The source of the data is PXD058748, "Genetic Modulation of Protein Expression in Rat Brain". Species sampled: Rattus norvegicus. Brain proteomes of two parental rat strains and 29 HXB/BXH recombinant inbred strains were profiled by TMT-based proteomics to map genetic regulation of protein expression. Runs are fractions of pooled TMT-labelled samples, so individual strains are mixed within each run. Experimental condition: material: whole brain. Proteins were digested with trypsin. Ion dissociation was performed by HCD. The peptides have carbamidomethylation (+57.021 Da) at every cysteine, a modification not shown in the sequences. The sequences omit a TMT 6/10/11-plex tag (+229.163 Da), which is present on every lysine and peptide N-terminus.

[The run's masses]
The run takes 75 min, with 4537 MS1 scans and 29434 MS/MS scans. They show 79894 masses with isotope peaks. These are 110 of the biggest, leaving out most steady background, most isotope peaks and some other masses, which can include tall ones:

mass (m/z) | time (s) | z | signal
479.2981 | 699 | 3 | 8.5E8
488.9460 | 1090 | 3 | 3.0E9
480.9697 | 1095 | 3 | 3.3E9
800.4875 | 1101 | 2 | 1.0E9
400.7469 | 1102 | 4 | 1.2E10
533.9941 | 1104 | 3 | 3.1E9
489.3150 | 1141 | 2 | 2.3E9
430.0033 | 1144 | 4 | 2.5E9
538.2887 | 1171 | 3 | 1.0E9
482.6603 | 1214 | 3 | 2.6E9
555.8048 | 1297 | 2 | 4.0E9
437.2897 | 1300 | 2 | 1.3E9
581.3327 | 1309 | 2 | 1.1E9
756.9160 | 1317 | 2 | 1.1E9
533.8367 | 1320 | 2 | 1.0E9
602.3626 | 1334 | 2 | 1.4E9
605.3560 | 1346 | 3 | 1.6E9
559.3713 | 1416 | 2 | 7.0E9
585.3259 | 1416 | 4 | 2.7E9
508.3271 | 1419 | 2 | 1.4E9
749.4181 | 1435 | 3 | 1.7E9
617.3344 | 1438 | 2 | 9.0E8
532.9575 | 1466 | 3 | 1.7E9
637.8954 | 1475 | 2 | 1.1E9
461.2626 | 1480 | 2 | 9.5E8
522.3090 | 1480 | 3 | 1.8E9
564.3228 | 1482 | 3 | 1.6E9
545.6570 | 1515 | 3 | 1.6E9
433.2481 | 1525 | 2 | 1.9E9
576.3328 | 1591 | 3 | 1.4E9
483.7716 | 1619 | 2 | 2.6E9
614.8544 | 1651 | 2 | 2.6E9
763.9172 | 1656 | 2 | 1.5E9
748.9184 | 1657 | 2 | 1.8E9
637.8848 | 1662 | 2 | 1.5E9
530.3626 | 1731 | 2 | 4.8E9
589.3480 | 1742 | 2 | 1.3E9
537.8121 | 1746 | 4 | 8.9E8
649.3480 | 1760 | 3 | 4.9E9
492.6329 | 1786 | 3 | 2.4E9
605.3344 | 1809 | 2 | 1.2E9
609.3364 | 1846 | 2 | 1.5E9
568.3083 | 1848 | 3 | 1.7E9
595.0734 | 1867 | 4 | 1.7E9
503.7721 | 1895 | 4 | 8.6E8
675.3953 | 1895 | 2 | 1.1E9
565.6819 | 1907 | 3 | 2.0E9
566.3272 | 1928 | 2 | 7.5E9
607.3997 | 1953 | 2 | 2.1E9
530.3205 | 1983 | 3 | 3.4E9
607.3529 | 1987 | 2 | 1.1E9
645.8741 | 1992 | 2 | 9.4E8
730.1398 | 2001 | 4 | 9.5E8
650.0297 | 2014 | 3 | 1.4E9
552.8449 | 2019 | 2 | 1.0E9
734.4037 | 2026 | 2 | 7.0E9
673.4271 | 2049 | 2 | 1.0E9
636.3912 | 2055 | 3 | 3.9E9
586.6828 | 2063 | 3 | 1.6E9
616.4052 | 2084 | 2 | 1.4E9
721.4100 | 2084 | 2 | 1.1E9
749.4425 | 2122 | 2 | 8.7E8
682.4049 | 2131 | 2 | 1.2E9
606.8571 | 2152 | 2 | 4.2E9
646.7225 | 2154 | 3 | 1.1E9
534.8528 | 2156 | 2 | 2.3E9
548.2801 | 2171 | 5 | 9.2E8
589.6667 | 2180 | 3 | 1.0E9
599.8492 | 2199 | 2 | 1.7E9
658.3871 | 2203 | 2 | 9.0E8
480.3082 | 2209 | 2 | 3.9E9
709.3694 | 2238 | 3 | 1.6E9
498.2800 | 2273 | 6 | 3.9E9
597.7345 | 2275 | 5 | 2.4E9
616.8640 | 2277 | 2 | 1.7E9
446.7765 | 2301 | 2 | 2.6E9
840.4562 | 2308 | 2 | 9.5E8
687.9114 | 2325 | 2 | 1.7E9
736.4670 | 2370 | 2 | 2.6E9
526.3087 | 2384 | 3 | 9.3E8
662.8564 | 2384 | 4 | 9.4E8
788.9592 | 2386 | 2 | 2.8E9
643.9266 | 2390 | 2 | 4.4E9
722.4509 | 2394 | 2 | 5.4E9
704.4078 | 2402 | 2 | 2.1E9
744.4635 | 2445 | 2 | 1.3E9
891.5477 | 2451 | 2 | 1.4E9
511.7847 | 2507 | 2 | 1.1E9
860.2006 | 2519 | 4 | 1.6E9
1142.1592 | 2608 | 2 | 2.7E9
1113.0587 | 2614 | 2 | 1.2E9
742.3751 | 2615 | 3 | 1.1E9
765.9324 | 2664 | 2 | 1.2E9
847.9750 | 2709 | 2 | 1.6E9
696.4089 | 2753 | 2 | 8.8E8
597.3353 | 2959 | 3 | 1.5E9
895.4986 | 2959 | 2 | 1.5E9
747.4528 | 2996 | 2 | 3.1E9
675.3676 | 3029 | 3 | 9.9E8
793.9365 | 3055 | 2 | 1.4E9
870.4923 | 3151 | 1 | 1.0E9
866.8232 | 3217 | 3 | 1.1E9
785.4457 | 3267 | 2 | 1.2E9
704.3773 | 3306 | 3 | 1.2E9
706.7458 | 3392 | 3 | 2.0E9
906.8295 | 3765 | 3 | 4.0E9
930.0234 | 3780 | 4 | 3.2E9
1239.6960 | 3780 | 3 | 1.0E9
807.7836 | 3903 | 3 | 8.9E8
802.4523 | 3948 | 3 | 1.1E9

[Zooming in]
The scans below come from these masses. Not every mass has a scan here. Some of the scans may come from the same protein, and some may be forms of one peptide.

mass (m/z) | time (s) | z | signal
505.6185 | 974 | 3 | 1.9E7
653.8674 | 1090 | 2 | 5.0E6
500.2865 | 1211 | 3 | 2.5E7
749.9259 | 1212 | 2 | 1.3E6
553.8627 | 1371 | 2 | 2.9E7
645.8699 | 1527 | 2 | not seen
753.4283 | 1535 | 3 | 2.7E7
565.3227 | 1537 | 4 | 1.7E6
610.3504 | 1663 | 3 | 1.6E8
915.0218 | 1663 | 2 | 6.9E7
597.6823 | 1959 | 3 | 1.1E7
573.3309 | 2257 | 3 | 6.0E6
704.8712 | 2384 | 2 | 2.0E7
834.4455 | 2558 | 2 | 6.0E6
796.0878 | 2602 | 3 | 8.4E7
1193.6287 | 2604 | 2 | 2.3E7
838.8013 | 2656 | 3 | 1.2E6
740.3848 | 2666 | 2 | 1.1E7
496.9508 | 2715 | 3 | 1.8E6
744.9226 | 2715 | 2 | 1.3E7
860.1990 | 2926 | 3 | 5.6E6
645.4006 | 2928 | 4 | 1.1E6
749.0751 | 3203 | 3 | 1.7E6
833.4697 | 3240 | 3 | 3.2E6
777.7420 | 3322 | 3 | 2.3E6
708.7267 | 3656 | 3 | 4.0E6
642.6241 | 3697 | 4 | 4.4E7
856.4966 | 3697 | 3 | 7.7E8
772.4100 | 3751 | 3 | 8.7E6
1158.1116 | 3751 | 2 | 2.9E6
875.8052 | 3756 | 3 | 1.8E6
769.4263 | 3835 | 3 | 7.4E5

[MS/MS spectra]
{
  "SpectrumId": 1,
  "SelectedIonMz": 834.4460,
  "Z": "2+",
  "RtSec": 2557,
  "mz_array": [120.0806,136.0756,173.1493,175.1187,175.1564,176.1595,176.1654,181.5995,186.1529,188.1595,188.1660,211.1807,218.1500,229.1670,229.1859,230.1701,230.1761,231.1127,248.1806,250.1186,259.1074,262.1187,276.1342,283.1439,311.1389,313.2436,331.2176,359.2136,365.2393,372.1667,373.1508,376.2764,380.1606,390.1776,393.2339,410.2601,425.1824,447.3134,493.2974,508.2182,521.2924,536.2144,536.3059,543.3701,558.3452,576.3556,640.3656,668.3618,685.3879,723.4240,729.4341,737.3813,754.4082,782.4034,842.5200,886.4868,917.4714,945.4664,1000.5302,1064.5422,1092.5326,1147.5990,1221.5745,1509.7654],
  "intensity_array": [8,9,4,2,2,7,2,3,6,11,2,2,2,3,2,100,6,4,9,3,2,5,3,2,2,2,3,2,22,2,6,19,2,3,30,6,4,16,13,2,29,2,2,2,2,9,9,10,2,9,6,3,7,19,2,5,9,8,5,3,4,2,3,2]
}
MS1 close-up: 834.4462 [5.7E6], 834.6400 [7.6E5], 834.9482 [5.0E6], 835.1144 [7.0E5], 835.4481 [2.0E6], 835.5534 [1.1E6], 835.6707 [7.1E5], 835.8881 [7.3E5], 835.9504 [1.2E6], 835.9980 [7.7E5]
Matched peaks: 376.2764 -> y1 +K, 447.3134 -> y2 +A, 576.3556 -> y3 +E, 723.4240 -> y4 +F, 886.4868 -> y5 +Y, 1000.5302 -> y6 +N, 1147.5990 -> y7 +F, 393.2339 -> b1 +Y, 521.2924 -> b2 +Q, 668.3618 -> b3 +F, 782.4034 -> b4 +N, 945.4664 -> b5 +Y, 1092.5326 -> b6 +F, 1221.5745 -> b7 +E, 558.3452 -> y3-H2O, 365.2393 -> a1, 493.2974 -> a2, 640.3656 -> a3, 754.4082 -> a4, 917.4714 -> a5, 1064.5422 -> a6, 262.1187 -> internal FN, 276.1342 -> internal QF, 283.1439 -> internal YF-CO, 311.1389 -> internal YF, 390.1776 -> internal QFN, 425.1824 -> internal FNY, 120.0806 -> imm. F, 136.0756 -> imm. Y, 230.1701 -> whole tag
Putative peptide: YQFNYFEAK (confidence 99%)

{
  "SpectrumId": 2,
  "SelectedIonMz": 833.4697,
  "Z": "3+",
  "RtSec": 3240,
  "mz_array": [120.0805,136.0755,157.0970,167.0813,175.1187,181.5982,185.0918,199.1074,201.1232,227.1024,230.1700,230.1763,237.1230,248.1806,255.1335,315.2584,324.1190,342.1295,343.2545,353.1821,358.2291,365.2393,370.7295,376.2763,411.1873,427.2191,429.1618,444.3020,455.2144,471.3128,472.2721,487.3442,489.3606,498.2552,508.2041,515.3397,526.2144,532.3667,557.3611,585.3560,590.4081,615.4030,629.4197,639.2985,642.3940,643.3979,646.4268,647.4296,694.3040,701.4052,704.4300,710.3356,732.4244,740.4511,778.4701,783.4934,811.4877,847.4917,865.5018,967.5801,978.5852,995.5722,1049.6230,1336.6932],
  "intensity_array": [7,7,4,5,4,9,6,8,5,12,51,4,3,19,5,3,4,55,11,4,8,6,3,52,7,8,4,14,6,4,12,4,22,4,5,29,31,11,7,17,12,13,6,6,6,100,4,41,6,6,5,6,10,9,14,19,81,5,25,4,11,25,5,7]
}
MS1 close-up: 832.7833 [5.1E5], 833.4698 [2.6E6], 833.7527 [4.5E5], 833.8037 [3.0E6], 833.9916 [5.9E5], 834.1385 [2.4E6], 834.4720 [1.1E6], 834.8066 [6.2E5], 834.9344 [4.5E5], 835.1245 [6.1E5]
Matched peaks: 376.2763 -> y1 +K, 489.3606 -> y2 +I, 590.4081 -> y3 +T, 647.4296 -> y4 +G, 778.4701 -> y5 +M, 865.5018 -> y6 +S, 978.5852 -> y7 +L, 1049.6230 -> y8 +A, 343.2545 -> b1 +L, 444.3020 -> b2 +T, 515.3397 -> b3 +A, 643.3979 -> b4 +Q, 740.4511 -> b5 +P, 811.4877 -> b6 +A, 995.5722 -> b8 +PS, 1336.6932 -> b11 +PED, 629.4197 -> y4-H2O, 847.4917 -> y6-H2O, 315.2584 -> a1, 487.3442 -> a3, 615.4030 -> a4, 783.4934 -> a6, 967.5801 -> a8, 157.0970 -> internal PS-CO, 167.0813 -> internal PS-H2O, 185.0918 -> internal PS, 199.1074 -> internal PE-CO, 201.1232 -> internal LS, 227.1024 -> internal PE, 324.1190 -> internal PED-H2O, 342.1295 -> internal PED, 353.1821 -> internal PAPS, 411.1873 -> internal PSPE, 429.1618 -> internal SPED, 455.2144 -> internal PEDL, 526.2144 -> internal PSPED, 639.2985 -> internal PSPEDL, 230.1700 -> whole tag
Putative peptide: LTAQPAPSPEDLALSMGTIK (confidence 99%)

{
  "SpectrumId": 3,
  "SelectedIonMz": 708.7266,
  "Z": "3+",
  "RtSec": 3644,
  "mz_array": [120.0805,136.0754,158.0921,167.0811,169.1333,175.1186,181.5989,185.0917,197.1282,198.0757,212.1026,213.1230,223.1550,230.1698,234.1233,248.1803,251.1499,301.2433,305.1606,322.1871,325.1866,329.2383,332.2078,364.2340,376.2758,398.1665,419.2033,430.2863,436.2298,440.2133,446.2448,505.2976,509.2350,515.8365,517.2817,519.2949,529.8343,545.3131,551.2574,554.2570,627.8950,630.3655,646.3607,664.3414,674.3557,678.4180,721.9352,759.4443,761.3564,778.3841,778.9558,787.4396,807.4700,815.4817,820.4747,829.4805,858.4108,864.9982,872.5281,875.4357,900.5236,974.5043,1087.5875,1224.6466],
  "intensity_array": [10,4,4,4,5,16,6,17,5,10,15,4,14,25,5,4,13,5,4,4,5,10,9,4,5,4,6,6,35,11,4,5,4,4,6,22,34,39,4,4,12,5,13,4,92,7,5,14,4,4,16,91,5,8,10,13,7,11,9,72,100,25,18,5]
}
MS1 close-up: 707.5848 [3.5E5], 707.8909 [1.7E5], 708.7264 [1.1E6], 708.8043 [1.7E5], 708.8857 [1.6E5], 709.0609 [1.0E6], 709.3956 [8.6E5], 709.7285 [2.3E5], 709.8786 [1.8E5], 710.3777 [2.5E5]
Matched peaks: 175.1186 -> y1 +R, 322.1871 -> y2 +F, 436.2298 -> y3 +N, 551.2574 -> y4 +D, 664.3414 -> y5 +I, 778.3841 -> y6 +N, 875.4357 -> y7 +P, 974.5043 -> y8 +V, 1087.5875 -> y9 +L, 1224.6466 -> y10 +H, 329.2383 -> b1 +V, 430.2863 -> b2 +T, 545.3131 -> b3 +D, 674.3557 -> b4 +E, 787.4396 -> b5 +I, 900.5236 -> b6 +L, 519.2949 -> b7^2 +H, 158.0921 -> y1-NH3, 305.1606 -> y2-NH3, 419.2033 -> y3-NH3, 761.3564 -> y6-NH3, 858.4108 -> y7-NH3, 301.2433 -> a1, 646.3607 -> a4, 759.4443 -> a5, 872.5281 -> a6, 169.1333 -> internal VP-CO, 197.1282 -> internal VP, 212.1026 -> internal PN, 223.1550 -> internal LH-CO, 251.1499 -> internal LH, 325.1866 -> internal PNI, 364.2340 -> internal ILH, 440.2133 -> internal PNID, 554.2570 -> internal PNIDN, 120.0805 -> imm. F, 230.1698 -> whole tag
Putative peptide: VTDEILHLVPNIDNFR (confidence 99%)

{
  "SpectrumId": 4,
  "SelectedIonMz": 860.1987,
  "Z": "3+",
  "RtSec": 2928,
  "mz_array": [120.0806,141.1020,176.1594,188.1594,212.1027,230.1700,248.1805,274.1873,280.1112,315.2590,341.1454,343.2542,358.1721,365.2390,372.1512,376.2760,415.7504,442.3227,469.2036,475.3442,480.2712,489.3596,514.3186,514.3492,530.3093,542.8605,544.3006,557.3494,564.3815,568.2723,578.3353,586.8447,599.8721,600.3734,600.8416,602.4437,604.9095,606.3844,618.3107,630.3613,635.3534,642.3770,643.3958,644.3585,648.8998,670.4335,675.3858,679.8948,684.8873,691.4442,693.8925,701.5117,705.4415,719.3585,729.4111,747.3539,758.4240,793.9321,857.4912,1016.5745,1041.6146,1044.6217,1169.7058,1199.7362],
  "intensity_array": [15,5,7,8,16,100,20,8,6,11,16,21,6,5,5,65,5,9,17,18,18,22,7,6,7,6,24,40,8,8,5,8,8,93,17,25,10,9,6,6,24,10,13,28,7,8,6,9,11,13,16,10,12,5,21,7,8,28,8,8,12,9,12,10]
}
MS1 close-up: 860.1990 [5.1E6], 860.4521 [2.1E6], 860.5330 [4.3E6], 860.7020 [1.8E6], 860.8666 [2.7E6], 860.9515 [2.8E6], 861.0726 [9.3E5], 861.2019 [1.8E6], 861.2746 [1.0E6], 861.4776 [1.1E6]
Matched peaks: 376.2760 -> y1 +K, 489.3596 -> y2 +I, 602.4437 -> y3 +L, 701.5117 -> y4 +V, 1169.7058 -> y8, 343.2542 -> b1 +L, 442.3227 -> b2 +V, 557.3494 -> b3 +D, 670.4335 -> b4 +I, 514.3492 -> b5^2 +K, 542.8605 -> b6^2 +G, 1199.7362 -> b7 +D, 600.3734 -> b7^2, 648.8998 -> b8^2 +P, 705.4415 -> b9^2 +I, 315.2590 -> a1, 341.1454 -> internal PNE, 372.1512 -> internal NEQ, 469.2036 -> internal PNEQ, 530.3093 -> internal KGD, 568.2723 -> internal PNEQV, 643.3958 -> internal DIKG, 230.1700 -> whole tag
Putative peptide: LVDIKGDPIPNEQVLIK (confidence 99%)

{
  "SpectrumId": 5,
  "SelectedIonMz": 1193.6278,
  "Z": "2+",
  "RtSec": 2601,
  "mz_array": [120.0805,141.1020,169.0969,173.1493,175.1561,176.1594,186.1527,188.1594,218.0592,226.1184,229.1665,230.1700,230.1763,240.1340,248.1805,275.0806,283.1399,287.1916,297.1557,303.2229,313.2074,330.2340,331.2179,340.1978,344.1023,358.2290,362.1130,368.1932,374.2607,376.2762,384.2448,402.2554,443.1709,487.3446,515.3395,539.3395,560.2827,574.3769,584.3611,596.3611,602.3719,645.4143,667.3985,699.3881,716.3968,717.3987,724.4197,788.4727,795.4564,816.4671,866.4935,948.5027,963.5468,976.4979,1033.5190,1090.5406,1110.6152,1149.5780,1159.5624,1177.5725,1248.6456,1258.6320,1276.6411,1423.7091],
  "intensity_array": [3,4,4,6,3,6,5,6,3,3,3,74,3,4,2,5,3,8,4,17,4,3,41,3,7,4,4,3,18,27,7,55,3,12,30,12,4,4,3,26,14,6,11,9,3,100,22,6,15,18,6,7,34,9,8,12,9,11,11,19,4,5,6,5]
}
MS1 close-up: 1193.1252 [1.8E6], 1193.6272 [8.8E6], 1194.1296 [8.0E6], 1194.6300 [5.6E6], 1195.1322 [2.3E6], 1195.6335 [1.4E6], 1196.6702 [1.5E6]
Matched peaks: 376.2762 -> y1 +K, 539.3395 -> y2 +Y, 596.3611 -> y3 +G, 667.3985 -> y4 +A, 724.4197 -> y5 +G, 795.4564 -> y6 +A, 866.4935 -> y7 +A, 963.5468 -> y8 +P, 1110.6152 -> y9 +F, 331.2179 -> b1 +T, 402.2554 -> b2 +A, 515.3395 -> b3 +L, 602.3719 -> b4 +S, 717.3987 -> b5 +D, 816.4671 -> b6 +V, 976.4979 -> b7 +C, 1033.5190 -> b8 +G, 1090.5406 -> b9 +G, 1177.5725 -> b10 +S, 1276.6411 -> b11 +V, 1423.7091 -> b12 +F, 384.2448 -> b2-H2O, 584.3611 -> b4-H2O, 699.3881 -> b5-H2O, 1159.5624 -> b10-H2O, 1258.6320 -> b11-H2O, 303.2229 -> a1, 374.2607 -> a2, 487.3446 -> a3, 574.3769 -> a4, 788.4727 -> a6, 948.5027 -> a7, 1149.5780 -> a10, 1248.6456 -> a11, 141.1020 -> internal PA-CO, 169.0969 -> internal PA, 218.0592 -> internal CG, 240.1340 -> internal PAA, 275.0806 -> internal CGG, 297.1557 -> internal PAAG, 362.1130 -> internal CGGS, 368.1932 -> internal PAAGA, 120.0805 -> imm. F, 230.1700 -> whole tag
Putative peptide: TALSDVCGGSVFPAAGAGYK (confidence 99%)

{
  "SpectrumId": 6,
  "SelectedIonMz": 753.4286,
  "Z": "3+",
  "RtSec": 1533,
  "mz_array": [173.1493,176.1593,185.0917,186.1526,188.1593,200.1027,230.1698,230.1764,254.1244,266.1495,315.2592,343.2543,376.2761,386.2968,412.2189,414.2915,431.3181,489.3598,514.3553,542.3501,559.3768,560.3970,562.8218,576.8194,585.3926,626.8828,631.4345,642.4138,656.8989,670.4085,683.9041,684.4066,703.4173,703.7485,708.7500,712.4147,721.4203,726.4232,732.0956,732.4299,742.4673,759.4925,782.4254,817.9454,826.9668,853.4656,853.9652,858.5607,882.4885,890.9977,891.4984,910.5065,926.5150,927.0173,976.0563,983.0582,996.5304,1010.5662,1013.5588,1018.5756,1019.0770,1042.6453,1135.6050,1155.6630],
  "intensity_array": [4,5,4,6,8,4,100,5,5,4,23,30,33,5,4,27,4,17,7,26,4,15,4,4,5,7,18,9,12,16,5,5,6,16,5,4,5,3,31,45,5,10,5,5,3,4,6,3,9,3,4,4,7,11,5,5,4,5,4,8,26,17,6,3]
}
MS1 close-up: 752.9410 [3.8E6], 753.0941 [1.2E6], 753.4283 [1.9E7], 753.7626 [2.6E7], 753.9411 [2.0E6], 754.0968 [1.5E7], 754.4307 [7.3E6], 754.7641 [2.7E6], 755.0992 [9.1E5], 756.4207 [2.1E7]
Matched peaks: 376.2761 -> y1 +K, 489.3598 -> y2 +L, 560.3970 -> y3 +A, 631.4345 -> y4 +A, 759.4925 -> y5 +Q, 858.5607 -> y6 +V, 1042.6453 -> y8 +PS, 656.8989 -> y10^2 +NR, 721.4203 -> y11^2 +E, 343.2543 -> b1 +L, 414.2915 -> b2 +A, 542.3501 -> b3 +Q, 670.4085 -> b4 +Q, 742.4673 -> y5-NH3, 712.4147 -> y11-H2O^2, 882.4885 -> b6-CH4SO, 996.5304 -> b7-CH4SO, 315.2592 -> a1, 386.2968 -> a2, 514.3553 -> a3, 642.4138 -> a4, 732.0956 -> parent-CH4SO^3, 412.2189 -> internal PSVQ, 230.1698 -> whole tag, 732.4299 -> parent-CH4SO^3 13C
Putative peptide: LAQQM[Oxidation]ENRPSVQAALK (confidence 99%)

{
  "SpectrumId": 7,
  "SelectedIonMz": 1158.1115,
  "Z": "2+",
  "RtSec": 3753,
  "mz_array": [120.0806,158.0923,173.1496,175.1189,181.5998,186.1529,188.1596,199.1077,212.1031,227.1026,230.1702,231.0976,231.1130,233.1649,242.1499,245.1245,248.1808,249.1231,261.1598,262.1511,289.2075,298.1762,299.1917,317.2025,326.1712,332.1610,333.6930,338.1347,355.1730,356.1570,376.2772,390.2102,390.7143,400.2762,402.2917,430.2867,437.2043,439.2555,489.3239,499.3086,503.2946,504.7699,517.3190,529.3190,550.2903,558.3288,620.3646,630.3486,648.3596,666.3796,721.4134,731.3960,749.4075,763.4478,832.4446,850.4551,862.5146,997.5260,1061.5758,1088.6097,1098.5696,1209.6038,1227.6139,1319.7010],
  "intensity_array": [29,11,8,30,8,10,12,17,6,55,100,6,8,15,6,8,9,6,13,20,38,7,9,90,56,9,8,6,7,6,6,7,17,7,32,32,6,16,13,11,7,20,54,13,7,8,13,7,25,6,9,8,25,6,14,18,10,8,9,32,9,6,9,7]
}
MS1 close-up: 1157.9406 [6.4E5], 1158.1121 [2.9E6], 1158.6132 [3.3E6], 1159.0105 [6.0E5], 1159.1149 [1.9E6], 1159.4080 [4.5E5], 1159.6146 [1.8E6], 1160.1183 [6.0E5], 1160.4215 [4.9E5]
Matched peaks: 175.1189 -> y1 +R, 262.1511 -> y2 +S, 390.2102 -> y3 +Q, 503.2946 -> y4 +L, 763.4478 -> y6 +LF, 862.5146 -> y7 +V, 1088.6097 -> y9 +PE, 317.2025 -> b1 +S, 430.2867 -> b2 +I, 517.3190 -> b3 +S, 648.3596 -> b4 +M, 749.4075 -> b5 +T, 850.4551 -> b6 +T, 997.5260 -> b7 +F, 1098.5696 -> b8 +T, 1227.6139 -> b9 +E, 158.0923 -> y1-NH3, 245.1245 -> y2-NH3, 499.3086 -> b3-H2O, 630.3486 -> b4-H2O, 731.3960 -> b5-H2O, 832.4446 -> b6-H2O, 1209.6038 -> b9-H2O, 289.2075 -> a1, 402.2917 -> a2, 489.3239 -> a3, 620.3646 -> a4, 721.4134 -> a5, 199.1077 -> internal EP-CO, 227.1026 -> internal EP, 231.0976 -> internal TE, 231.1130 -> internal TF-H2O, 233.1649 -> internal LF-CO, 242.1499 -> internal LQ, 249.1231 -> internal TF, 261.1598 -> internal LF, 326.1712 -> internal PEV, 439.2555 -> internal PEVL, 120.0806 -> imm. F, 230.1702 -> whole tag
Putative peptide: SISMTTFTEPEVLFLQSR (confidence 99%)

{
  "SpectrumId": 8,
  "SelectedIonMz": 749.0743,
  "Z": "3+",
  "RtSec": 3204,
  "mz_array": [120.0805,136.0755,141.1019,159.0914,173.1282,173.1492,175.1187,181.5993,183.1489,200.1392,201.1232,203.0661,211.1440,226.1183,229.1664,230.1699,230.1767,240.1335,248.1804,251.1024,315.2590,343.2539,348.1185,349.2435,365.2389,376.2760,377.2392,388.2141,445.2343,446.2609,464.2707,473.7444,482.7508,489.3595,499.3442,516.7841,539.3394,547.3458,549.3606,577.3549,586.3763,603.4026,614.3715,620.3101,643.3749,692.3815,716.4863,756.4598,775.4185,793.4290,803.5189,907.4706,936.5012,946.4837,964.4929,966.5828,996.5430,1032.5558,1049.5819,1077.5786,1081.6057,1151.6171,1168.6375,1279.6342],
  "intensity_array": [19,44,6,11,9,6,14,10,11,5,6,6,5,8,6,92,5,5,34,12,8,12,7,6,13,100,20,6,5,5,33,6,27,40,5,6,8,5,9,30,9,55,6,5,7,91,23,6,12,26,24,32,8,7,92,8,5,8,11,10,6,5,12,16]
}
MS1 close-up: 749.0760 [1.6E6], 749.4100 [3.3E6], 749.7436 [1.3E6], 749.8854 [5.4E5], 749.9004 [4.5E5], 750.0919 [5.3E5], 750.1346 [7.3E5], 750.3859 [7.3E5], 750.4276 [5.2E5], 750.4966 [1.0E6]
Matched peaks: 376.2760 -> y1 +K, 489.3595 -> y2 +I, 603.4026 -> y3 +N, 716.4863 -> y4 +L, 803.5189 -> y5 +S, 966.5828 -> y6 +Y, 1081.6057 -> y7 +D, 1168.6375 -> y8 +S, 377.2392 -> b1 +F, 464.2707 -> b2 +S, 577.3549 -> b3 +I, 692.3815 -> b4 +D, 793.4290 -> b5 +T, 907.4706 -> b6 +N, 964.4929 -> b7 +G, 1077.5786 -> b8 +I, 1279.6342 -> b10 +SD, 586.3763 -> y3-NH3, 1151.6171 -> y8-NH3, 446.2609 -> b2-H2O, 775.4185 -> b5-H2O, 946.4837 -> b7-H2O, 349.2435 -> a1, 549.3606 -> a3, 936.5012 -> a7, 1049.5819 -> a8, 173.1282 -> internal SI-CO, 201.1232 -> internal SI, 203.0661 -> internal SD, 251.1024 -> internal YS, 120.0805 -> imm. F, 136.0755 -> imm. Y, 230.1699 -> whole tag
Putative peptide: FSIDTNGISDYSLNIK (confidence 99%)

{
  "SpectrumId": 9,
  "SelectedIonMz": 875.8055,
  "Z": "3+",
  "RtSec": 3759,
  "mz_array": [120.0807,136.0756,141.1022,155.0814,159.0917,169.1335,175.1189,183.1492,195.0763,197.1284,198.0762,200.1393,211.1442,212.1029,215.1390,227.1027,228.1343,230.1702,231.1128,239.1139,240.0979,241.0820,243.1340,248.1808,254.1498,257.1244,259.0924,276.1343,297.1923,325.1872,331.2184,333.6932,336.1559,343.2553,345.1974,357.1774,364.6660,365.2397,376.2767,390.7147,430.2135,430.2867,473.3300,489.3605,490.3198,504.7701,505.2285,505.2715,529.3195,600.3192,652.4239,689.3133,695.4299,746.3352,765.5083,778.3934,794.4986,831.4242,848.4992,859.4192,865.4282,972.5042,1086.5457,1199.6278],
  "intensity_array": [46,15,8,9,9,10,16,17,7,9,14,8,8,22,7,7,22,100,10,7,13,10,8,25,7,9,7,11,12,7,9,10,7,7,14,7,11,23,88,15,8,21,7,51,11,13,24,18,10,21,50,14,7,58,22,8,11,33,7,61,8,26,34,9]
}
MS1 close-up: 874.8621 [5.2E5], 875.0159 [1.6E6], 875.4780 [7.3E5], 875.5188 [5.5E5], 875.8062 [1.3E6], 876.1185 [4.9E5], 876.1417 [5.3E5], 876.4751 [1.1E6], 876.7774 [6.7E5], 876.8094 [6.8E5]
Matched peaks: 376.2767 -> y1 +K, 489.3605 -> y2 +I, 652.4239 -> y3 +Y, 765.5083 -> y4 +L, 345.1974 -> b1 +D, 505.2285 -> b2 +C, 689.3133 -> b4 +PS, 746.3352 -> b5 +G, 859.4192 -> b6 +I, 972.5042 -> b7 +L, 1086.5457 -> b8 +N, 1199.6278 -> b9 +L, 831.4242 -> a6, 200.1393 -> internal LN-CO, 215.1390 -> internal LE-CO, 228.1343 -> internal LN, 241.0820 -> internal EE-H2O, 243.1340 -> internal LE, 257.1244 -> internal QQ, 259.0924 -> internal EE, 276.1343 -> internal FQ, 357.1774 -> internal NLE, 120.0807 -> imm. F, 136.0756 -> imm. Y, 230.1702 -> whole tag
Putative peptide: DCPSGILNLEEFQQLYIK (confidence 99%)

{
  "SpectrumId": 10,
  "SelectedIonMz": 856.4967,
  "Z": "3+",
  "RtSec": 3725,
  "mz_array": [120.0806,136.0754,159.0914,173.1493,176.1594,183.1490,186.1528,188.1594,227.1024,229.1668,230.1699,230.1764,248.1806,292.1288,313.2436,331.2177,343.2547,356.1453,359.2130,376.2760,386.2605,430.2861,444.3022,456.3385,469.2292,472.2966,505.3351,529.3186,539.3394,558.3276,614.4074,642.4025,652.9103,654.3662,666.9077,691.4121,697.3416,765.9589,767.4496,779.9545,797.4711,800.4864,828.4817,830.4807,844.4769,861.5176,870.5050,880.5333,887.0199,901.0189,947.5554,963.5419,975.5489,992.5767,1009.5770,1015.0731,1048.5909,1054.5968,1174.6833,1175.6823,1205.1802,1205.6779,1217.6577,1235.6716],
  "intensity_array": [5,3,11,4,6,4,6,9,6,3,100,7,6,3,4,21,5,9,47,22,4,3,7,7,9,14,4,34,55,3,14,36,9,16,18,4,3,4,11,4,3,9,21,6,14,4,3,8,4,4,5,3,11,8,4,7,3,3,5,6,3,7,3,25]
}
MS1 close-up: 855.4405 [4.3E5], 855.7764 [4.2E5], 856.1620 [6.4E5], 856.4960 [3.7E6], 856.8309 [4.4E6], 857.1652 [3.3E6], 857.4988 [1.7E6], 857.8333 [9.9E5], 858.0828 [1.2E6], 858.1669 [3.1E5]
Matched peaks: 376.2760 -> y1 +K, 539.3394 -> y2 +Y, 654.3662 -> y3 +D, 767.4496 -> y4 +I, 880.5333 -> y5 +L, 1009.5770 -> y6 +E, 1235.6716 -> y8 +PE, 870.5050 -> y10^2 +FK, 963.5419 -> y11^2 +W, 1048.5909 -> y13^2 +GL, 359.2130 -> b1 +E, 472.2966 -> b2 +I, 529.3186 -> b3 +G, 642.4025 -> b4 +L, 828.4817 -> b5 +W, 975.5489 -> b6 +F, 666.9077 -> b7^2 +K, 779.9545 -> b9^2 +PE, 844.4769 -> b10^2 +E, 901.0189 -> b11^2 +L, 1015.0731 -> b13^2 +ID, 1217.6577 -> y8-H2O, 331.2177 -> a1, 444.3022 -> a2, 614.4074 -> a4, 800.4864 -> a5, 947.5554 -> a6, 227.1024 -> internal PE, 356.1453 -> internal PEE, 469.2292 -> internal PEEL, 505.3351 -> internal FK, 691.4121 -> internal WFK, 697.3416 -> internal PEELID, 120.0806 -> imm. F, 136.0754 -> imm. Y, 159.0914 -> imm. W, 230.1699 -> whole tag
Putative peptide: EIGLWFKPEELIDYK (confidence 99%)

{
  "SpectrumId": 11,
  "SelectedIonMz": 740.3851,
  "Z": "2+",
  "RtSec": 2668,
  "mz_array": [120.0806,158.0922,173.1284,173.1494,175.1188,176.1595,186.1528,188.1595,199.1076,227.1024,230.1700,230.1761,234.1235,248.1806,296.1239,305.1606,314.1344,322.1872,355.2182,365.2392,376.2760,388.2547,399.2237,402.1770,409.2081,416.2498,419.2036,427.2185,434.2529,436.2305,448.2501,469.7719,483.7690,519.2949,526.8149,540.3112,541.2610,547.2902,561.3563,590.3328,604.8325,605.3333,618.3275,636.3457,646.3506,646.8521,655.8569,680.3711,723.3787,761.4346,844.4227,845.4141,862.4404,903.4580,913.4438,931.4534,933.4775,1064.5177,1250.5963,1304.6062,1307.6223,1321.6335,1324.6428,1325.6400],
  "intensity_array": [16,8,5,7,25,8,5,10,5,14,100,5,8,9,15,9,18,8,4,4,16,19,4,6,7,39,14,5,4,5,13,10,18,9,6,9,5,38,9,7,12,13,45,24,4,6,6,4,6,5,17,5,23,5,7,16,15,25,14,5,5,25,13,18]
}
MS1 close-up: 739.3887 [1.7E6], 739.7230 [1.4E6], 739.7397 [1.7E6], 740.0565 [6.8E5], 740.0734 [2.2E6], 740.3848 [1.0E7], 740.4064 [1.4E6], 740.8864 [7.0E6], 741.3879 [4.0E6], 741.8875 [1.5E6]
Matched peaks: 175.1188 -> y1 +R, 322.1872 -> y2 +F, 436.2305 -> y3 +N, 636.3457 -> y5 +SI, 862.4404 -> y7 +PE, 933.4775 -> y8 +A, 1064.5177 -> y9 +M, 416.2498 -> b1 +W, 547.2902 -> b2 +M, 618.3275 -> b3 +A, 844.4227 -> b5 +PE, 931.4534 -> b6 +S, 158.0922 -> y1-NH3, 305.1606 -> y2-NH3, 419.2036 -> y3-NH3, 845.4141 -> y7-NH3, 913.4438 -> b6-H2O, 388.2547 -> a1, 519.2949 -> a2, 590.3328 -> a3, 903.4580 -> a6, 199.1076 -> internal PE-CO, 227.1024 -> internal PE, 296.1239 -> internal PES-H2O, 314.1344 -> internal PES, 427.2185 -> internal PESI, 541.2610 -> internal PESIN, 120.0806 -> imm. F, 230.1700 -> whole tag
Putative peptide: WMAPESINFR (confidence 99%)

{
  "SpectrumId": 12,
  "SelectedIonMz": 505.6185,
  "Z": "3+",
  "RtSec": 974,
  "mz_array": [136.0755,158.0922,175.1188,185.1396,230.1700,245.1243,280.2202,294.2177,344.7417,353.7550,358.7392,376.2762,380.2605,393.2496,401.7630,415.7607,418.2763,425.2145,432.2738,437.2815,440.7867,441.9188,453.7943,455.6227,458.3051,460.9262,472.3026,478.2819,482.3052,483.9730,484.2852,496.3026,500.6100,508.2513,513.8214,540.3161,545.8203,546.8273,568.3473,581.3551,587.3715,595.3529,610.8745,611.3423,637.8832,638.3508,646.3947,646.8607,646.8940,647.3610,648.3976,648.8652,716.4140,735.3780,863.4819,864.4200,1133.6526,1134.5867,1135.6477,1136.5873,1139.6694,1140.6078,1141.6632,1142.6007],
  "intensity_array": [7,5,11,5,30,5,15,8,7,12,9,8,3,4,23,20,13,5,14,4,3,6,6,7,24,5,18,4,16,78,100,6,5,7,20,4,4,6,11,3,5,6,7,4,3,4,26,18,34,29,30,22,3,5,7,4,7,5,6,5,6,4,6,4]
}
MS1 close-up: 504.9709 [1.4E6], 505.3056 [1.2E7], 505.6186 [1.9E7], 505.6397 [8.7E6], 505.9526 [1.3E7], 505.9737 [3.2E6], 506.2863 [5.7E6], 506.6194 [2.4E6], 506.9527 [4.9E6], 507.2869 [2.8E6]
Matched peaks: 175.1188 -> y1 +R, 425.2145 -> y3 +YS, 294.2177 -> b1^2 +K, 358.7392 -> b2^2 +E, 415.7607 -> b3^2 +N, 472.3026 -> b4^2 +L, 545.8203 -> b5^2 +M[Oxidation], 158.0922 -> y1-NH3, 245.1243 -> y2-NH3, 508.2513 -> y4-CH4SO, 735.3780 -> y6-CH4SO, 864.4200 -> y7-CH4SO, 484.2852 -> parent-CH4SO^3, 136.0755 -> imm. Y, 230.1700 -> whole tag
Putative peptide: KENLM[Oxidation]YSR (confidence 90%)

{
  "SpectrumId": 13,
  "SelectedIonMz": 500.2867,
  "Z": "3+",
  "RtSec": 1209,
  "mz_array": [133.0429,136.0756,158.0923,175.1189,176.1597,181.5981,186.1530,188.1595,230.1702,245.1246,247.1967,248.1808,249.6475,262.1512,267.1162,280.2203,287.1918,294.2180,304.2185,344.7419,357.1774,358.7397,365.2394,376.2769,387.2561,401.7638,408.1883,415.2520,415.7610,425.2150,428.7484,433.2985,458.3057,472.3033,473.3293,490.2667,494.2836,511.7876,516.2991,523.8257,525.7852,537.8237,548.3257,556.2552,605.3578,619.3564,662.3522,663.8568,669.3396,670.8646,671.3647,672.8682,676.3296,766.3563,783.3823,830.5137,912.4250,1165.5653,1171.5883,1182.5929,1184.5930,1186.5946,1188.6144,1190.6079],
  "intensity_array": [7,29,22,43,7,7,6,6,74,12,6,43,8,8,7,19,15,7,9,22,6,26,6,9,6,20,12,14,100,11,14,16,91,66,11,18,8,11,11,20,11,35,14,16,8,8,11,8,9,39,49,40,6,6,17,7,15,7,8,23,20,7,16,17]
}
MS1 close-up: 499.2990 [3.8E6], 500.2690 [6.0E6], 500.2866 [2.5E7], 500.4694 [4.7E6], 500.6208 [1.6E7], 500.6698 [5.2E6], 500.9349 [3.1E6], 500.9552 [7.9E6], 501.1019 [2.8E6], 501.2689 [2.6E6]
Compared with scan 12, this peptide measures about 16.00 Da lighter. The peaks in common include scan 12's b1^2, b2^2, b3^2, b4^2, y1 and y3. Moved by the same mass, divided by the ion's charge: that scan's b5^2 to 537.8237.
Matched peaks: 175.1189 -> y1 +R, 262.1512 -> y2 +S, 425.2150 -> y3 +Y, 556.2552 -> y4 +M, 669.3396 -> y5 +L, 783.3823 -> y6 +N, 912.4250 -> y7 +E, 294.2180 -> b1^2 +K, 358.7397 -> b2^2 +E, 830.5137 -> b3 +N, 415.7610 -> b3^2, 472.3033 -> b4^2 +L, 537.8237 -> b5^2 +M, 619.3564 -> b6^2 +Y, 158.0923 -> y1-NH3, 245.1246 -> y2-NH3, 408.1883 -> y3-NH3, 766.3563 -> y6-NH3, 494.2836 -> parent-H2O^3, 357.1774 -> internal ENL, 136.0756 -> imm. Y, 230.1702 -> whole tag
Putative peptide: KENLMYSR (confidence 99%)

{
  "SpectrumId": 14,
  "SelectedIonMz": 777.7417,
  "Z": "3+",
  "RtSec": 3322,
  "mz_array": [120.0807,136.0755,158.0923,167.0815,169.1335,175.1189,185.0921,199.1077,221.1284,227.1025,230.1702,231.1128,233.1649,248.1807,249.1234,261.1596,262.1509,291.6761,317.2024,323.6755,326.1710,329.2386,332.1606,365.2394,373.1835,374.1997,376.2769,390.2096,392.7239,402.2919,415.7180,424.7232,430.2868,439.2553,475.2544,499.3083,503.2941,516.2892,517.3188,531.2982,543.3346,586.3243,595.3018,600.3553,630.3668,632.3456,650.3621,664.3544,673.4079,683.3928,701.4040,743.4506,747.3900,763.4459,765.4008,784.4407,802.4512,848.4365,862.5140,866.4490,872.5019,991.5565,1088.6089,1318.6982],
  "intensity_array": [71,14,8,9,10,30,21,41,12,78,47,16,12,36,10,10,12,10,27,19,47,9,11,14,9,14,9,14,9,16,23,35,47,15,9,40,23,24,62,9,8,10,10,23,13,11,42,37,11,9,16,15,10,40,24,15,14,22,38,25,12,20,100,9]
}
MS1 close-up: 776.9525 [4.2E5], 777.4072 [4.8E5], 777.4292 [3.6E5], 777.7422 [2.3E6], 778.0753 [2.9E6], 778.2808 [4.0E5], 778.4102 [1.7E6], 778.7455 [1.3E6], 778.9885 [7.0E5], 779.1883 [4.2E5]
Relative to scan 7, this peptide measures about 15.99 Da heavier. Recurring here: that scan's b3, y1, y2, y3, y4, y6, y7 and y9. Moved by the same mass: scan 7's b4 to 664.3544, b5 to 765.4008, b6 to 866.4490.
Matched peaks: 175.1189 -> y1 +R, 262.1509 -> y2 +S, 390.2096 -> y3 +Q, 503.2941 -> y4 +L, 650.3621 -> y5 +F, 763.4459 -> y6 +L, 862.5140 -> y7 +V, 991.5565 -> y8 +E, 1088.6089 -> y9 +P, 1318.6982 -> y11 +TE, 317.2024 -> b1 +S, 430.2868 -> b2 +I, 517.3188 -> b3 +S, 664.3544 -> b4 +M[Oxidation], 765.4008 -> b5 +T, 866.4490 -> b6 +T, 158.0923 -> y1-NH3, 373.1835 -> y3-NH3, 632.3456 -> y5-H2O, 499.3083 -> b3-H2O, 600.3553 -> b4-CH4SO, 701.4040 -> b5-CH4SO, 747.3900 -> b5-H2O, 802.4512 -> b6-CH4SO, 848.4365 -> b6-H2O, 402.2919 -> a2, 199.1077 -> internal EP-CO, 221.1284 -> internal TF-CO, 227.1025 -> internal EP, 231.1128 -> internal TF-H2O, 233.1649 -> internal LF-CO, 249.1234 -> internal TF, 261.1596 -> internal LF, 326.1710 -> internal PEV, 439.2553 -> internal PEVL, 586.3243 -> internal PEVLF, 120.0807 -> imm. F, 230.1702 -> whole tag
Putative peptide: SISM[Oxidation]TTFTEPEVLFLQSR (confidence 99%)

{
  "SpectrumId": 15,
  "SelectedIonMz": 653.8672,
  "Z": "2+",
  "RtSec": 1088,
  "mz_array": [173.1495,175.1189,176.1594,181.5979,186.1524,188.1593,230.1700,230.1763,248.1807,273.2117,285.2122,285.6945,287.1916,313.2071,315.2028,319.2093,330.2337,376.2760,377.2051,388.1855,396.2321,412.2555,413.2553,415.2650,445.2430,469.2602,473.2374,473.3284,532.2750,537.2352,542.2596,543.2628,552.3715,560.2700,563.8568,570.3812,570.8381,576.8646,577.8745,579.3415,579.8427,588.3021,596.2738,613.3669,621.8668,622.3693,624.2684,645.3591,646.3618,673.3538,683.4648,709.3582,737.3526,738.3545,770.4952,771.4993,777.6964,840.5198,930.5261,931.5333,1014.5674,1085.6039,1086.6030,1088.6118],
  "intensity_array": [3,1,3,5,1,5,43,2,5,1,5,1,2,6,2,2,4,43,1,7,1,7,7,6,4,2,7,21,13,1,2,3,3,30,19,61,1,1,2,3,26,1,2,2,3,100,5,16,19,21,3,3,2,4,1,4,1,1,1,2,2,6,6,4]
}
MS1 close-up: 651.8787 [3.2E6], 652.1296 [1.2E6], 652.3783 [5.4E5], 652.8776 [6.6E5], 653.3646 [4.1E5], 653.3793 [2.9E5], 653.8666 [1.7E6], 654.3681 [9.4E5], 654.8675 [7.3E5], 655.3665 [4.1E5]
Matched peaks: 376.2760 -> y1 +K, 473.3284 -> y2 +P, 570.3812 -> y3 +P, 683.4648 -> y4 +I, 770.4952 -> y5 +S, 930.5261 -> y6 +C, 377.2051 -> b1 +M[Oxidation], 537.2352 -> b2 +C, 624.2684 -> b3 +S, 737.3526 -> b4 +I, 552.3715 -> y3-H2O, 473.2374 -> b2-CH4SO, 560.2700 -> b3-CH4SO, 673.3538 -> b4-CH4SO, 596.2738 -> a3, 709.3582 -> a4, 621.8668 -> parent-CH4SO^2, 645.3591 -> parent-NH3^2, 230.1700 -> whole tag
Putative peptide: M[Oxidation]CSIPPK (confidence 99%)

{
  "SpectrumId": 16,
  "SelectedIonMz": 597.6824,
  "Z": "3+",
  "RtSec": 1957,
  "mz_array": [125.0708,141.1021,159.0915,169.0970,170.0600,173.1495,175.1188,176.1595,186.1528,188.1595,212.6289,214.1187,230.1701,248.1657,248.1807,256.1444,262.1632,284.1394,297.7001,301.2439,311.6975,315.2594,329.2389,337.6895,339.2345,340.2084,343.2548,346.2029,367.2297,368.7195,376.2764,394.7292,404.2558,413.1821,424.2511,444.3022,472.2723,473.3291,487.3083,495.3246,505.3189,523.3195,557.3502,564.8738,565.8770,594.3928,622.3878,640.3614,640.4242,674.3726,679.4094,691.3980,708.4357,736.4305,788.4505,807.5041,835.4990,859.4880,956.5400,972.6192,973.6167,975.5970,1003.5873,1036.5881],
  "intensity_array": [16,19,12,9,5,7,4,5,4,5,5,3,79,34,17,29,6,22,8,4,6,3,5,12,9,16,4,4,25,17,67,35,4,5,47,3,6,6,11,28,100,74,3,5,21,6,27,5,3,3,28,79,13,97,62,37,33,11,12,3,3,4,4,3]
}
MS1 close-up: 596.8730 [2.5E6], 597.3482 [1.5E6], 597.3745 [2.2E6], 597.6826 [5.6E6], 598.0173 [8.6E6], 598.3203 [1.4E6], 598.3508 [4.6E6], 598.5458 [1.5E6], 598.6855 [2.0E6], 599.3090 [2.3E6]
Matched peaks: 376.2764 -> y1 +K, 505.3189 -> y2 +E, 691.3980 -> y3 +W, 346.2029 -> y3^2, 788.4505 -> y4 +P, 394.7292 -> y4^2, 859.4880 -> y5 +A, 956.5400 -> y6 +P, 367.2297 -> b1 +H, 424.2511 -> b2 +G, 212.6289 -> b2^2, 523.3195 -> b3 +V, 262.1632 -> b3^2, 622.3878 -> b4 +V, 311.6975 -> b4^2, 679.4094 -> b5 +G, 340.2084 -> b5^2, 736.4305 -> b6 +G, 368.7195 -> b6^2, 835.4990 -> b7 +V, 1003.5873 -> b9 +PA, 487.3083 -> y2-H2O, 674.3726 -> y3-NH3, 337.6895 -> y3-NH3^2, 339.2345 -> a1, 495.3246 -> a3, 594.3928 -> a4, 708.4357 -> a6, 807.5041 -> a7, 975.5970 -> a9, 141.1021 -> internal PA-CO, 169.0970 -> internal PA, 214.1187 -> internal VGG, 256.1444 -> internal PW-CO, 284.1394 -> internal PW, 413.1821 -> internal PWE, 159.0915 -> imm. W, 230.1701 -> whole tag
Putative peptide: HGVVGGVPAPWEK (confidence 99%)

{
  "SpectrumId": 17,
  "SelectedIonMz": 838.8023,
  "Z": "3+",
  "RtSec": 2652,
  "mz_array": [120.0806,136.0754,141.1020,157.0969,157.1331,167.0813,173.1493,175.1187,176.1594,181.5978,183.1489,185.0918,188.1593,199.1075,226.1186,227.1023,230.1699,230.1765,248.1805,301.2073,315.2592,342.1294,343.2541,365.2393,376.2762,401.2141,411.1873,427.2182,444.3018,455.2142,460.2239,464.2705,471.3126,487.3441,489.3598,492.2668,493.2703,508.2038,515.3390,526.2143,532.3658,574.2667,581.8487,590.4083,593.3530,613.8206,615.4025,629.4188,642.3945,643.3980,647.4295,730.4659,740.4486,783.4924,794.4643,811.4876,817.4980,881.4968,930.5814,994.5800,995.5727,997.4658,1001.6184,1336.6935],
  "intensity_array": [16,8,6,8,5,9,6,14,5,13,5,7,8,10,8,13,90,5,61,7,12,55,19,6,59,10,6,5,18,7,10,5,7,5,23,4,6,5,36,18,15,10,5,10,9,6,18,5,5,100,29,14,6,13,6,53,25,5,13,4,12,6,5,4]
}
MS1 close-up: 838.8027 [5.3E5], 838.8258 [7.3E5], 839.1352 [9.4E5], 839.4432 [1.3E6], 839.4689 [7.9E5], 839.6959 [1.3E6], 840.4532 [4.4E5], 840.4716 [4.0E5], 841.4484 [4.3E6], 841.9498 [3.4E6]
Against scan 2, the neutral mass is about 16.00 Da heavier. Shared peaks include that scan's b5, b6, b8, b11, y1, y2, y3 and y4. Shifted by that mass: scan 2's y5 to 794.4643, y6 to 881.4968, y7 to 994.5800.
Matched peaks: 376.2762 -> y1 +K, 489.3598 -> y2 +I, 590.4083 -> y3 +T, 647.4295 -> y4 +G, 794.4643 -> y5 +M[Oxidation], 881.4968 -> y6 +S, 994.5800 -> y7 +L, 343.2541 -> b1 +L, 444.3018 -> b2 +T, 515.3390 -> b3 +A, 643.3980 -> b4 +Q, 740.4486 -> b5 +P, 811.4876 -> b6 +A, 995.5727 -> b8 +PS, 1336.6935 -> b11 +PED, 629.4188 -> y4-H2O, 730.4659 -> y5-CH4SO, 817.4980 -> y6-CH4SO, 930.5814 -> y7-CH4SO, 1001.6184 -> y8-CH4SO, 315.2592 -> a1, 487.3441 -> a3, 615.4025 -> a4, 783.4924 -> a6, 157.0969 -> internal PS-CO, 167.0813 -> internal PS-H2O, 185.0918 -> internal PS, 199.1075 -> internal PE-CO, 226.1186 -> internal QP, 227.1023 -> internal PE, 342.1294 -> internal PED, 411.1873 -> internal PSPE, 455.2142 -> internal PEDL, 526.2143 -> internal PSPED, 230.1699 -> whole tag
Putative peptide: LTAQPAPSPEDLALSM[Oxidation]GTIK (confidence 99%)

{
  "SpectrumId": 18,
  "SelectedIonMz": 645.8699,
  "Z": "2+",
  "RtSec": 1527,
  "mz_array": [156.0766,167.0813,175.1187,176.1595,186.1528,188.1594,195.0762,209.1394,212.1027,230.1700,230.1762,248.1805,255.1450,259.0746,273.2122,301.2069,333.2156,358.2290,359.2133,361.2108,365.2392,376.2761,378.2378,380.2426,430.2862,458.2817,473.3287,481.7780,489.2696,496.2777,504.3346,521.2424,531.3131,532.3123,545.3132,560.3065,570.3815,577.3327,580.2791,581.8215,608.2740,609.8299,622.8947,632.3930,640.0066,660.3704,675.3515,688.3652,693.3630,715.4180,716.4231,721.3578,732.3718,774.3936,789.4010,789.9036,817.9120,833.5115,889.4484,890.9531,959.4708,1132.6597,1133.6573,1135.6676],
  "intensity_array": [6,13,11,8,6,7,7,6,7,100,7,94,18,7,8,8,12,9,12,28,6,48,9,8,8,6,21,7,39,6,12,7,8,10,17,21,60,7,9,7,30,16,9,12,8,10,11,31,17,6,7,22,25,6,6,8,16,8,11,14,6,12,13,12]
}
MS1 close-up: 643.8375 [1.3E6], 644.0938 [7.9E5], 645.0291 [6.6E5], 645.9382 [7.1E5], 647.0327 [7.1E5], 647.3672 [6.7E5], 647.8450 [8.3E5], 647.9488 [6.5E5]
Relative to scan 15, this peptide measures about 15.99 Da lighter. Shared peaks include that scan's y1, y2 and y3. Moved by the same mass: that scan's b1 to 361.2108, b2 to 521.2424, b3 to 608.2740, b4 to 721.3578.
Matched peaks: 376.2761 -> y1 +K, 473.3287 -> y2 +P, 570.3815 -> y3 +P, 361.2108 -> b1 +M, 521.2424 -> b2 +C, 608.2740 -> b3 +S, 721.3578 -> b4 +I, 333.2156 -> a1, 580.2791 -> a3, 693.3630 -> a4, 230.1700 -> whole tag
Putative peptide: MCSIPPK (confidence 98%)

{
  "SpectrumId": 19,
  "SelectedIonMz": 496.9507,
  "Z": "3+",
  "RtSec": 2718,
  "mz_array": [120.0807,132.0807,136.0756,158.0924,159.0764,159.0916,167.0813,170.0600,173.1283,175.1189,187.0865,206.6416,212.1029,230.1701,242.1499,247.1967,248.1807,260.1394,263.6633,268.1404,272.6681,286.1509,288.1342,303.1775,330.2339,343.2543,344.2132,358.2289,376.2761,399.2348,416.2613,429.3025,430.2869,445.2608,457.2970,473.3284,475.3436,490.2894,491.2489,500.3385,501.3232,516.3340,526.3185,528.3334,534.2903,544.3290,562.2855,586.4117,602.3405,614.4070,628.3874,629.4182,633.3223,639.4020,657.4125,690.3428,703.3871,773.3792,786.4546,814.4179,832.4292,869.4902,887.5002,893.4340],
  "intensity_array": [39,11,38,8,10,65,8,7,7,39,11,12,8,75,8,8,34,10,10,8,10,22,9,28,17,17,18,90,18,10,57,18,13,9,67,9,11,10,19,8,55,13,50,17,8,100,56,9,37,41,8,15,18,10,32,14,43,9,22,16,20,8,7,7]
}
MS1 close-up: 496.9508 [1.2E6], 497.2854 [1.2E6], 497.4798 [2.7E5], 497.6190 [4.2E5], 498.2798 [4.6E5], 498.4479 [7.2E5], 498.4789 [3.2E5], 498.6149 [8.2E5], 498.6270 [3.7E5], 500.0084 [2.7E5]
Matched peaks: 175.1189 -> y1 +R, 303.1775 -> y2 +Q, 416.2613 -> y3 +L, 602.3405 -> y4 +W, 703.3871 -> y5 +T, 832.4292 -> y6 +E, 358.2289 -> b1 +Q, 457.2970 -> b2 +V, 544.3290 -> b3 +S, 657.4125 -> b4 +L, 786.4546 -> b5 +E, 887.5002 -> b6 +T, 158.0924 -> y1-NH3, 286.1509 -> y2-NH3, 399.2348 -> y3-NH3, 814.4179 -> y6-H2O, 526.3185 -> b3-H2O, 639.4020 -> b4-H2O, 869.4902 -> b6-H2O, 330.2339 -> a1, 429.3025 -> a2, 516.3340 -> a3, 629.4182 -> a4, 242.1499 -> internal LQ, 260.1394 -> internal TW-CO, 288.1342 -> internal TW, 159.0916 -> imm. W, 230.1701 -> whole tag
Putative peptide: QVSLETWLQR (confidence 99%)

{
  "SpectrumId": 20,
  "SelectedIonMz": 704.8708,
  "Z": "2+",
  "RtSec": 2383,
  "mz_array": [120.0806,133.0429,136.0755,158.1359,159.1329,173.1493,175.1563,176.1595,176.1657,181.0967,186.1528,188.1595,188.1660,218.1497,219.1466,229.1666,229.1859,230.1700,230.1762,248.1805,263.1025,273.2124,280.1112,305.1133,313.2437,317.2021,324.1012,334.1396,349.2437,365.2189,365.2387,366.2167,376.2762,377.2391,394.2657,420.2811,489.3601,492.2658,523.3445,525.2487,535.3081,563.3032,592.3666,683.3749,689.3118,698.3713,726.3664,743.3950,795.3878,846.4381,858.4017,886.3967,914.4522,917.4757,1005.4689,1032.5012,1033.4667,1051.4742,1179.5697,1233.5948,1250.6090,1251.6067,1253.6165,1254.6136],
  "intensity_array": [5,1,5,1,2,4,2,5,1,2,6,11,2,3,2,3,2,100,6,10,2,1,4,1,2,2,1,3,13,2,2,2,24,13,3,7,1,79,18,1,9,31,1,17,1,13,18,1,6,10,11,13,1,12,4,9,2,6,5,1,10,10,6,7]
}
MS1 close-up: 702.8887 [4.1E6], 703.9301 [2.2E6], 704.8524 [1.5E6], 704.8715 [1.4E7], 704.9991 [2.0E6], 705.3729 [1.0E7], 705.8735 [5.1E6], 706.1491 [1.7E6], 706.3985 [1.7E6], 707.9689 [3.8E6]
Matched peaks: 376.2762 -> y1 +K, 523.3445 -> y2 +F, 683.3749 -> y3 +C, 846.4381 -> y4 +Y, 917.4757 -> y5 +A, 1032.5012 -> y6 +D, 377.2391 -> b1 +F, 492.2658 -> b2 +D, 563.3032 -> b3 +A, 726.3664 -> b4 +Y, 886.3967 -> b5 +C, 1033.4667 -> b6 +F, 349.2437 -> a1, 535.3081 -> a3, 698.3713 -> a4, 858.4017 -> a5, 1005.4689 -> a6, 324.1012 -> internal YC, 120.0806 -> imm. F, 133.0429 -> imm. C(cam), 136.0755 -> imm. Y, 230.1700 -> whole tag
Putative peptide: FDAYCFK (confidence 99%)

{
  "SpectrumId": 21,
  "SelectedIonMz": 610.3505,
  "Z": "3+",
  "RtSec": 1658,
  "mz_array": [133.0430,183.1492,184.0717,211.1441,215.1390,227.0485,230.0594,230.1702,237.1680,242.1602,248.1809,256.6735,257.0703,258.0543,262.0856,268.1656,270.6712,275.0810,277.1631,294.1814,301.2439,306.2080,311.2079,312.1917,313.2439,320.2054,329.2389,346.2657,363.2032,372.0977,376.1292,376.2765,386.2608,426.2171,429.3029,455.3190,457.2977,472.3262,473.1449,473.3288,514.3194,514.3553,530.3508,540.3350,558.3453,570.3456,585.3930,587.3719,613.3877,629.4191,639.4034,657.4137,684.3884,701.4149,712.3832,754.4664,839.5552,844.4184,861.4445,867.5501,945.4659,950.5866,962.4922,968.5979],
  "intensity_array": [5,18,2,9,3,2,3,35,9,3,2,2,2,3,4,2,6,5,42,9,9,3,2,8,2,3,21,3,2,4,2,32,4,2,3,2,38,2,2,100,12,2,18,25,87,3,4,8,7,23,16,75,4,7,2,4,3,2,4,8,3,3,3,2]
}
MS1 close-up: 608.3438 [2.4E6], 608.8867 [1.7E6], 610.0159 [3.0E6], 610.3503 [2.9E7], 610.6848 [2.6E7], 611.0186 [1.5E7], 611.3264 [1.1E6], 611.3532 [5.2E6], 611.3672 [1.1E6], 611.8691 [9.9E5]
Matched peaks: 376.2765 -> y1 +K, 473.3288 -> y2 +P, 237.1680 -> y2^2, 587.3719 -> y3 +N, 701.4149 -> y4 +N, 861.4445 -> y5 +C, 962.4922 -> y6 +T, 329.2389 -> b1 +V, 457.2977 -> b2 +Q, 558.3453 -> b3 +T, 657.4137 -> b4 +V, 754.4664 -> b5 +P, 867.5501 -> b6 +L, 968.5979 -> b7 +T, 455.3190 -> y2-H2O, 570.3456 -> y3-NH3, 684.3884 -> y4-NH3, 844.4184 -> y5-NH3, 945.4659 -> y6-NH3, 540.3350 -> b3-H2O, 639.4034 -> b4-H2O, 950.5866 -> b7-H2O, 301.2439 -> a1, 429.3029 -> a2, 530.3508 -> a3, 629.4191 -> a4, 839.5552 -> a6, 183.1492 -> internal PL-CO, 211.1441 -> internal PL, 215.1390 -> internal LT, 262.0856 -> internal TC, 275.0810 -> internal CN, 294.1814 -> internal PLT-H2O, 312.1917 -> internal PLT, 376.1292 -> internal TCN, 133.0430 -> imm. C(cam), 230.1702 -> whole tag
Putative peptide: VQTVPLTCNNPK (confidence 99%)

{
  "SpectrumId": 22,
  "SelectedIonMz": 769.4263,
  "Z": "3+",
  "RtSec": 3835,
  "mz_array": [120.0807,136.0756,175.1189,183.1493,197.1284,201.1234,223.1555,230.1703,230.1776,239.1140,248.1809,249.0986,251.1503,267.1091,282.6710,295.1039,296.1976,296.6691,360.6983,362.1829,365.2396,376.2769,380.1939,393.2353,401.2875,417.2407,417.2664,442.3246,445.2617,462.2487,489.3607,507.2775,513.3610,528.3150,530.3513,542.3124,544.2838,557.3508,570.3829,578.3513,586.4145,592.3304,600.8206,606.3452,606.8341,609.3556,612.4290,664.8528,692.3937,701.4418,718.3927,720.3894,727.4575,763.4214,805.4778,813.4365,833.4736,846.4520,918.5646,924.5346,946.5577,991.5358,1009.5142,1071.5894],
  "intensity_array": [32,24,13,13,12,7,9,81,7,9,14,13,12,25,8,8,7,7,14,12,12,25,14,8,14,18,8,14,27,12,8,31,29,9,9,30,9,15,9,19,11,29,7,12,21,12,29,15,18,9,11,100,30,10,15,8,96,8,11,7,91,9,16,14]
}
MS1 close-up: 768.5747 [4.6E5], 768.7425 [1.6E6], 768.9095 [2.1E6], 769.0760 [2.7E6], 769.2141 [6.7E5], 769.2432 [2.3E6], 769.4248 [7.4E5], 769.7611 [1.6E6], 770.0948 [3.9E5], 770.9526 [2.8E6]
Matched peaks: 175.1189 -> y1 +R, 401.2875 -> y3 +II, 718.3927 -> y6 +AMD, 846.4520 -> y7 +Q, 1009.5142 -> y8 +Y, 442.3246 -> b2 +VI, 513.3610 -> b3 +A, 612.4290 -> b4 +V, 727.4575 -> b5 +D, 1071.5894 -> b8 +QSE, 924.5346 -> b7-H2O, 763.4214 -> parent-H2O^3, 136.0756 -> imm. Y, 230.1703 -> whole tag
Putative peptide: VIAVDQSEILYQAMDIIR (confidence 99%)

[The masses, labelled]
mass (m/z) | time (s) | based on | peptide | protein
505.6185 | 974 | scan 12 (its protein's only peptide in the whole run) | KENLM[Oxidation]YSR | Gprin1 (rests on one peptide)
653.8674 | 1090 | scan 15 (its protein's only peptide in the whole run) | M[Oxidation]CSIPPK | Carhsp1 (rests on one peptide)
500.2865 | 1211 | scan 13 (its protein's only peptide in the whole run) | KENLMYSR | Gprin1 (rests on one peptide)
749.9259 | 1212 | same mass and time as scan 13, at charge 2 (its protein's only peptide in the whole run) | KENLMYSR | Gprin1 (rests on one peptide)
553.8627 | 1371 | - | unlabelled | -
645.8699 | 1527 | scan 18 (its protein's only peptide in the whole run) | MCSIPPK | Carhsp1 (rests on one peptide)
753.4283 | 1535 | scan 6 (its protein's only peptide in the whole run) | LAQQM[Oxidation]ENRPSVQAALK | Chtop (rests on one peptide)
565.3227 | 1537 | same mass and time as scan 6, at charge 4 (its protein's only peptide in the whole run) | LAQQM[Oxidation]ENRPSVQAALK | Chtop (rests on one peptide)
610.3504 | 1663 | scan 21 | VQTVPLTCNNPK | A1i3 (or a close relative)
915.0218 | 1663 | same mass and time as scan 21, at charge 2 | VQTVPLTCNNPK | A1i3 (or a close relative)
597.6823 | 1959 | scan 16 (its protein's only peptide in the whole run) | HGVVGGVPAPWEK | Grin2b (rests on one peptide)
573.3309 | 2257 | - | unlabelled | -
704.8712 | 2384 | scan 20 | FDAYCFK | Vcan
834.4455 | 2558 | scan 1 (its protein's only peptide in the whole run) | YQFNYFEAK | Hapln2 (rests on one peptide)
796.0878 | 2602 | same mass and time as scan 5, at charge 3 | TALSDVCGGSVFPAAGAGYK | Inpp1
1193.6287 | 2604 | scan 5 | TALSDVCGGSVFPAAGAGYK | Inpp1
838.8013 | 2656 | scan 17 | LTAQPAPSPEDLALSM[Oxidation]GTIK | A1i3 (or a close relative)
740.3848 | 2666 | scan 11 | WMAPESINFR | Ptk2
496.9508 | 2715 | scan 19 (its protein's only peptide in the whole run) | QVSLETWLQR | Stat5a (or a close relative) (rests on one peptide)
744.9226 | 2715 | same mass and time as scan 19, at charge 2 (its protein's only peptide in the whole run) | QVSLETWLQR | Stat5a (or a close relative) (rests on one peptide)
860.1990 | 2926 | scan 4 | LVDIKGDPIPNEQVLIK | A1i3
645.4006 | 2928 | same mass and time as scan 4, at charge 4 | LVDIKGDPIPNEQVLIK | A1i3
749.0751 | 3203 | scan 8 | FSIDTNGISDYSLNIK | A1i3
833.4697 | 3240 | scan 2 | LTAQPAPSPEDLALSMGTIK | A1i3 (or a close relative)
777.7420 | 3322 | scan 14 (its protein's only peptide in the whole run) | SISM[Oxidation]TTFTEPEVLFLQSR | Agfg2 (rests on one peptide)
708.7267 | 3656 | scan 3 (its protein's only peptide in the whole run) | VTDEILHLVPNIDNFR | Papola (rests on one peptide)
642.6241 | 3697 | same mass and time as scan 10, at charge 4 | EIGLWFKPEELIDYK | Nme2
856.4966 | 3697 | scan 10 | EIGLWFKPEELIDYK | Nme2
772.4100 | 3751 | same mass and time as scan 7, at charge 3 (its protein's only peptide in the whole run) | SISMTTFTEPEVLFLQSR | Agfg2 (rests on one peptide)
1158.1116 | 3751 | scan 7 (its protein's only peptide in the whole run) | SISMTTFTEPEVLFLQSR | Agfg2 (rests on one peptide)
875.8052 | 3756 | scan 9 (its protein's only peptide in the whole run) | DCPSGILNLEEFQQLYIK | Hpcal4 (rests on one peptide)
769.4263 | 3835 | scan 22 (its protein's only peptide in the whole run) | VIAVDQSEILYQAMDIIR | Prmt3 (rests on one peptide)

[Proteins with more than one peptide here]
- Scans 2, 4, 8, 17 and 21: 4 peptides of Alpha-1-inhibitor 3 (A1i3, P14046). These scans cover residues 369-385, 405-420, 1220-1239 and 1348-1359 of its 1477 residues. 2 of the peptides could also come from a close relative.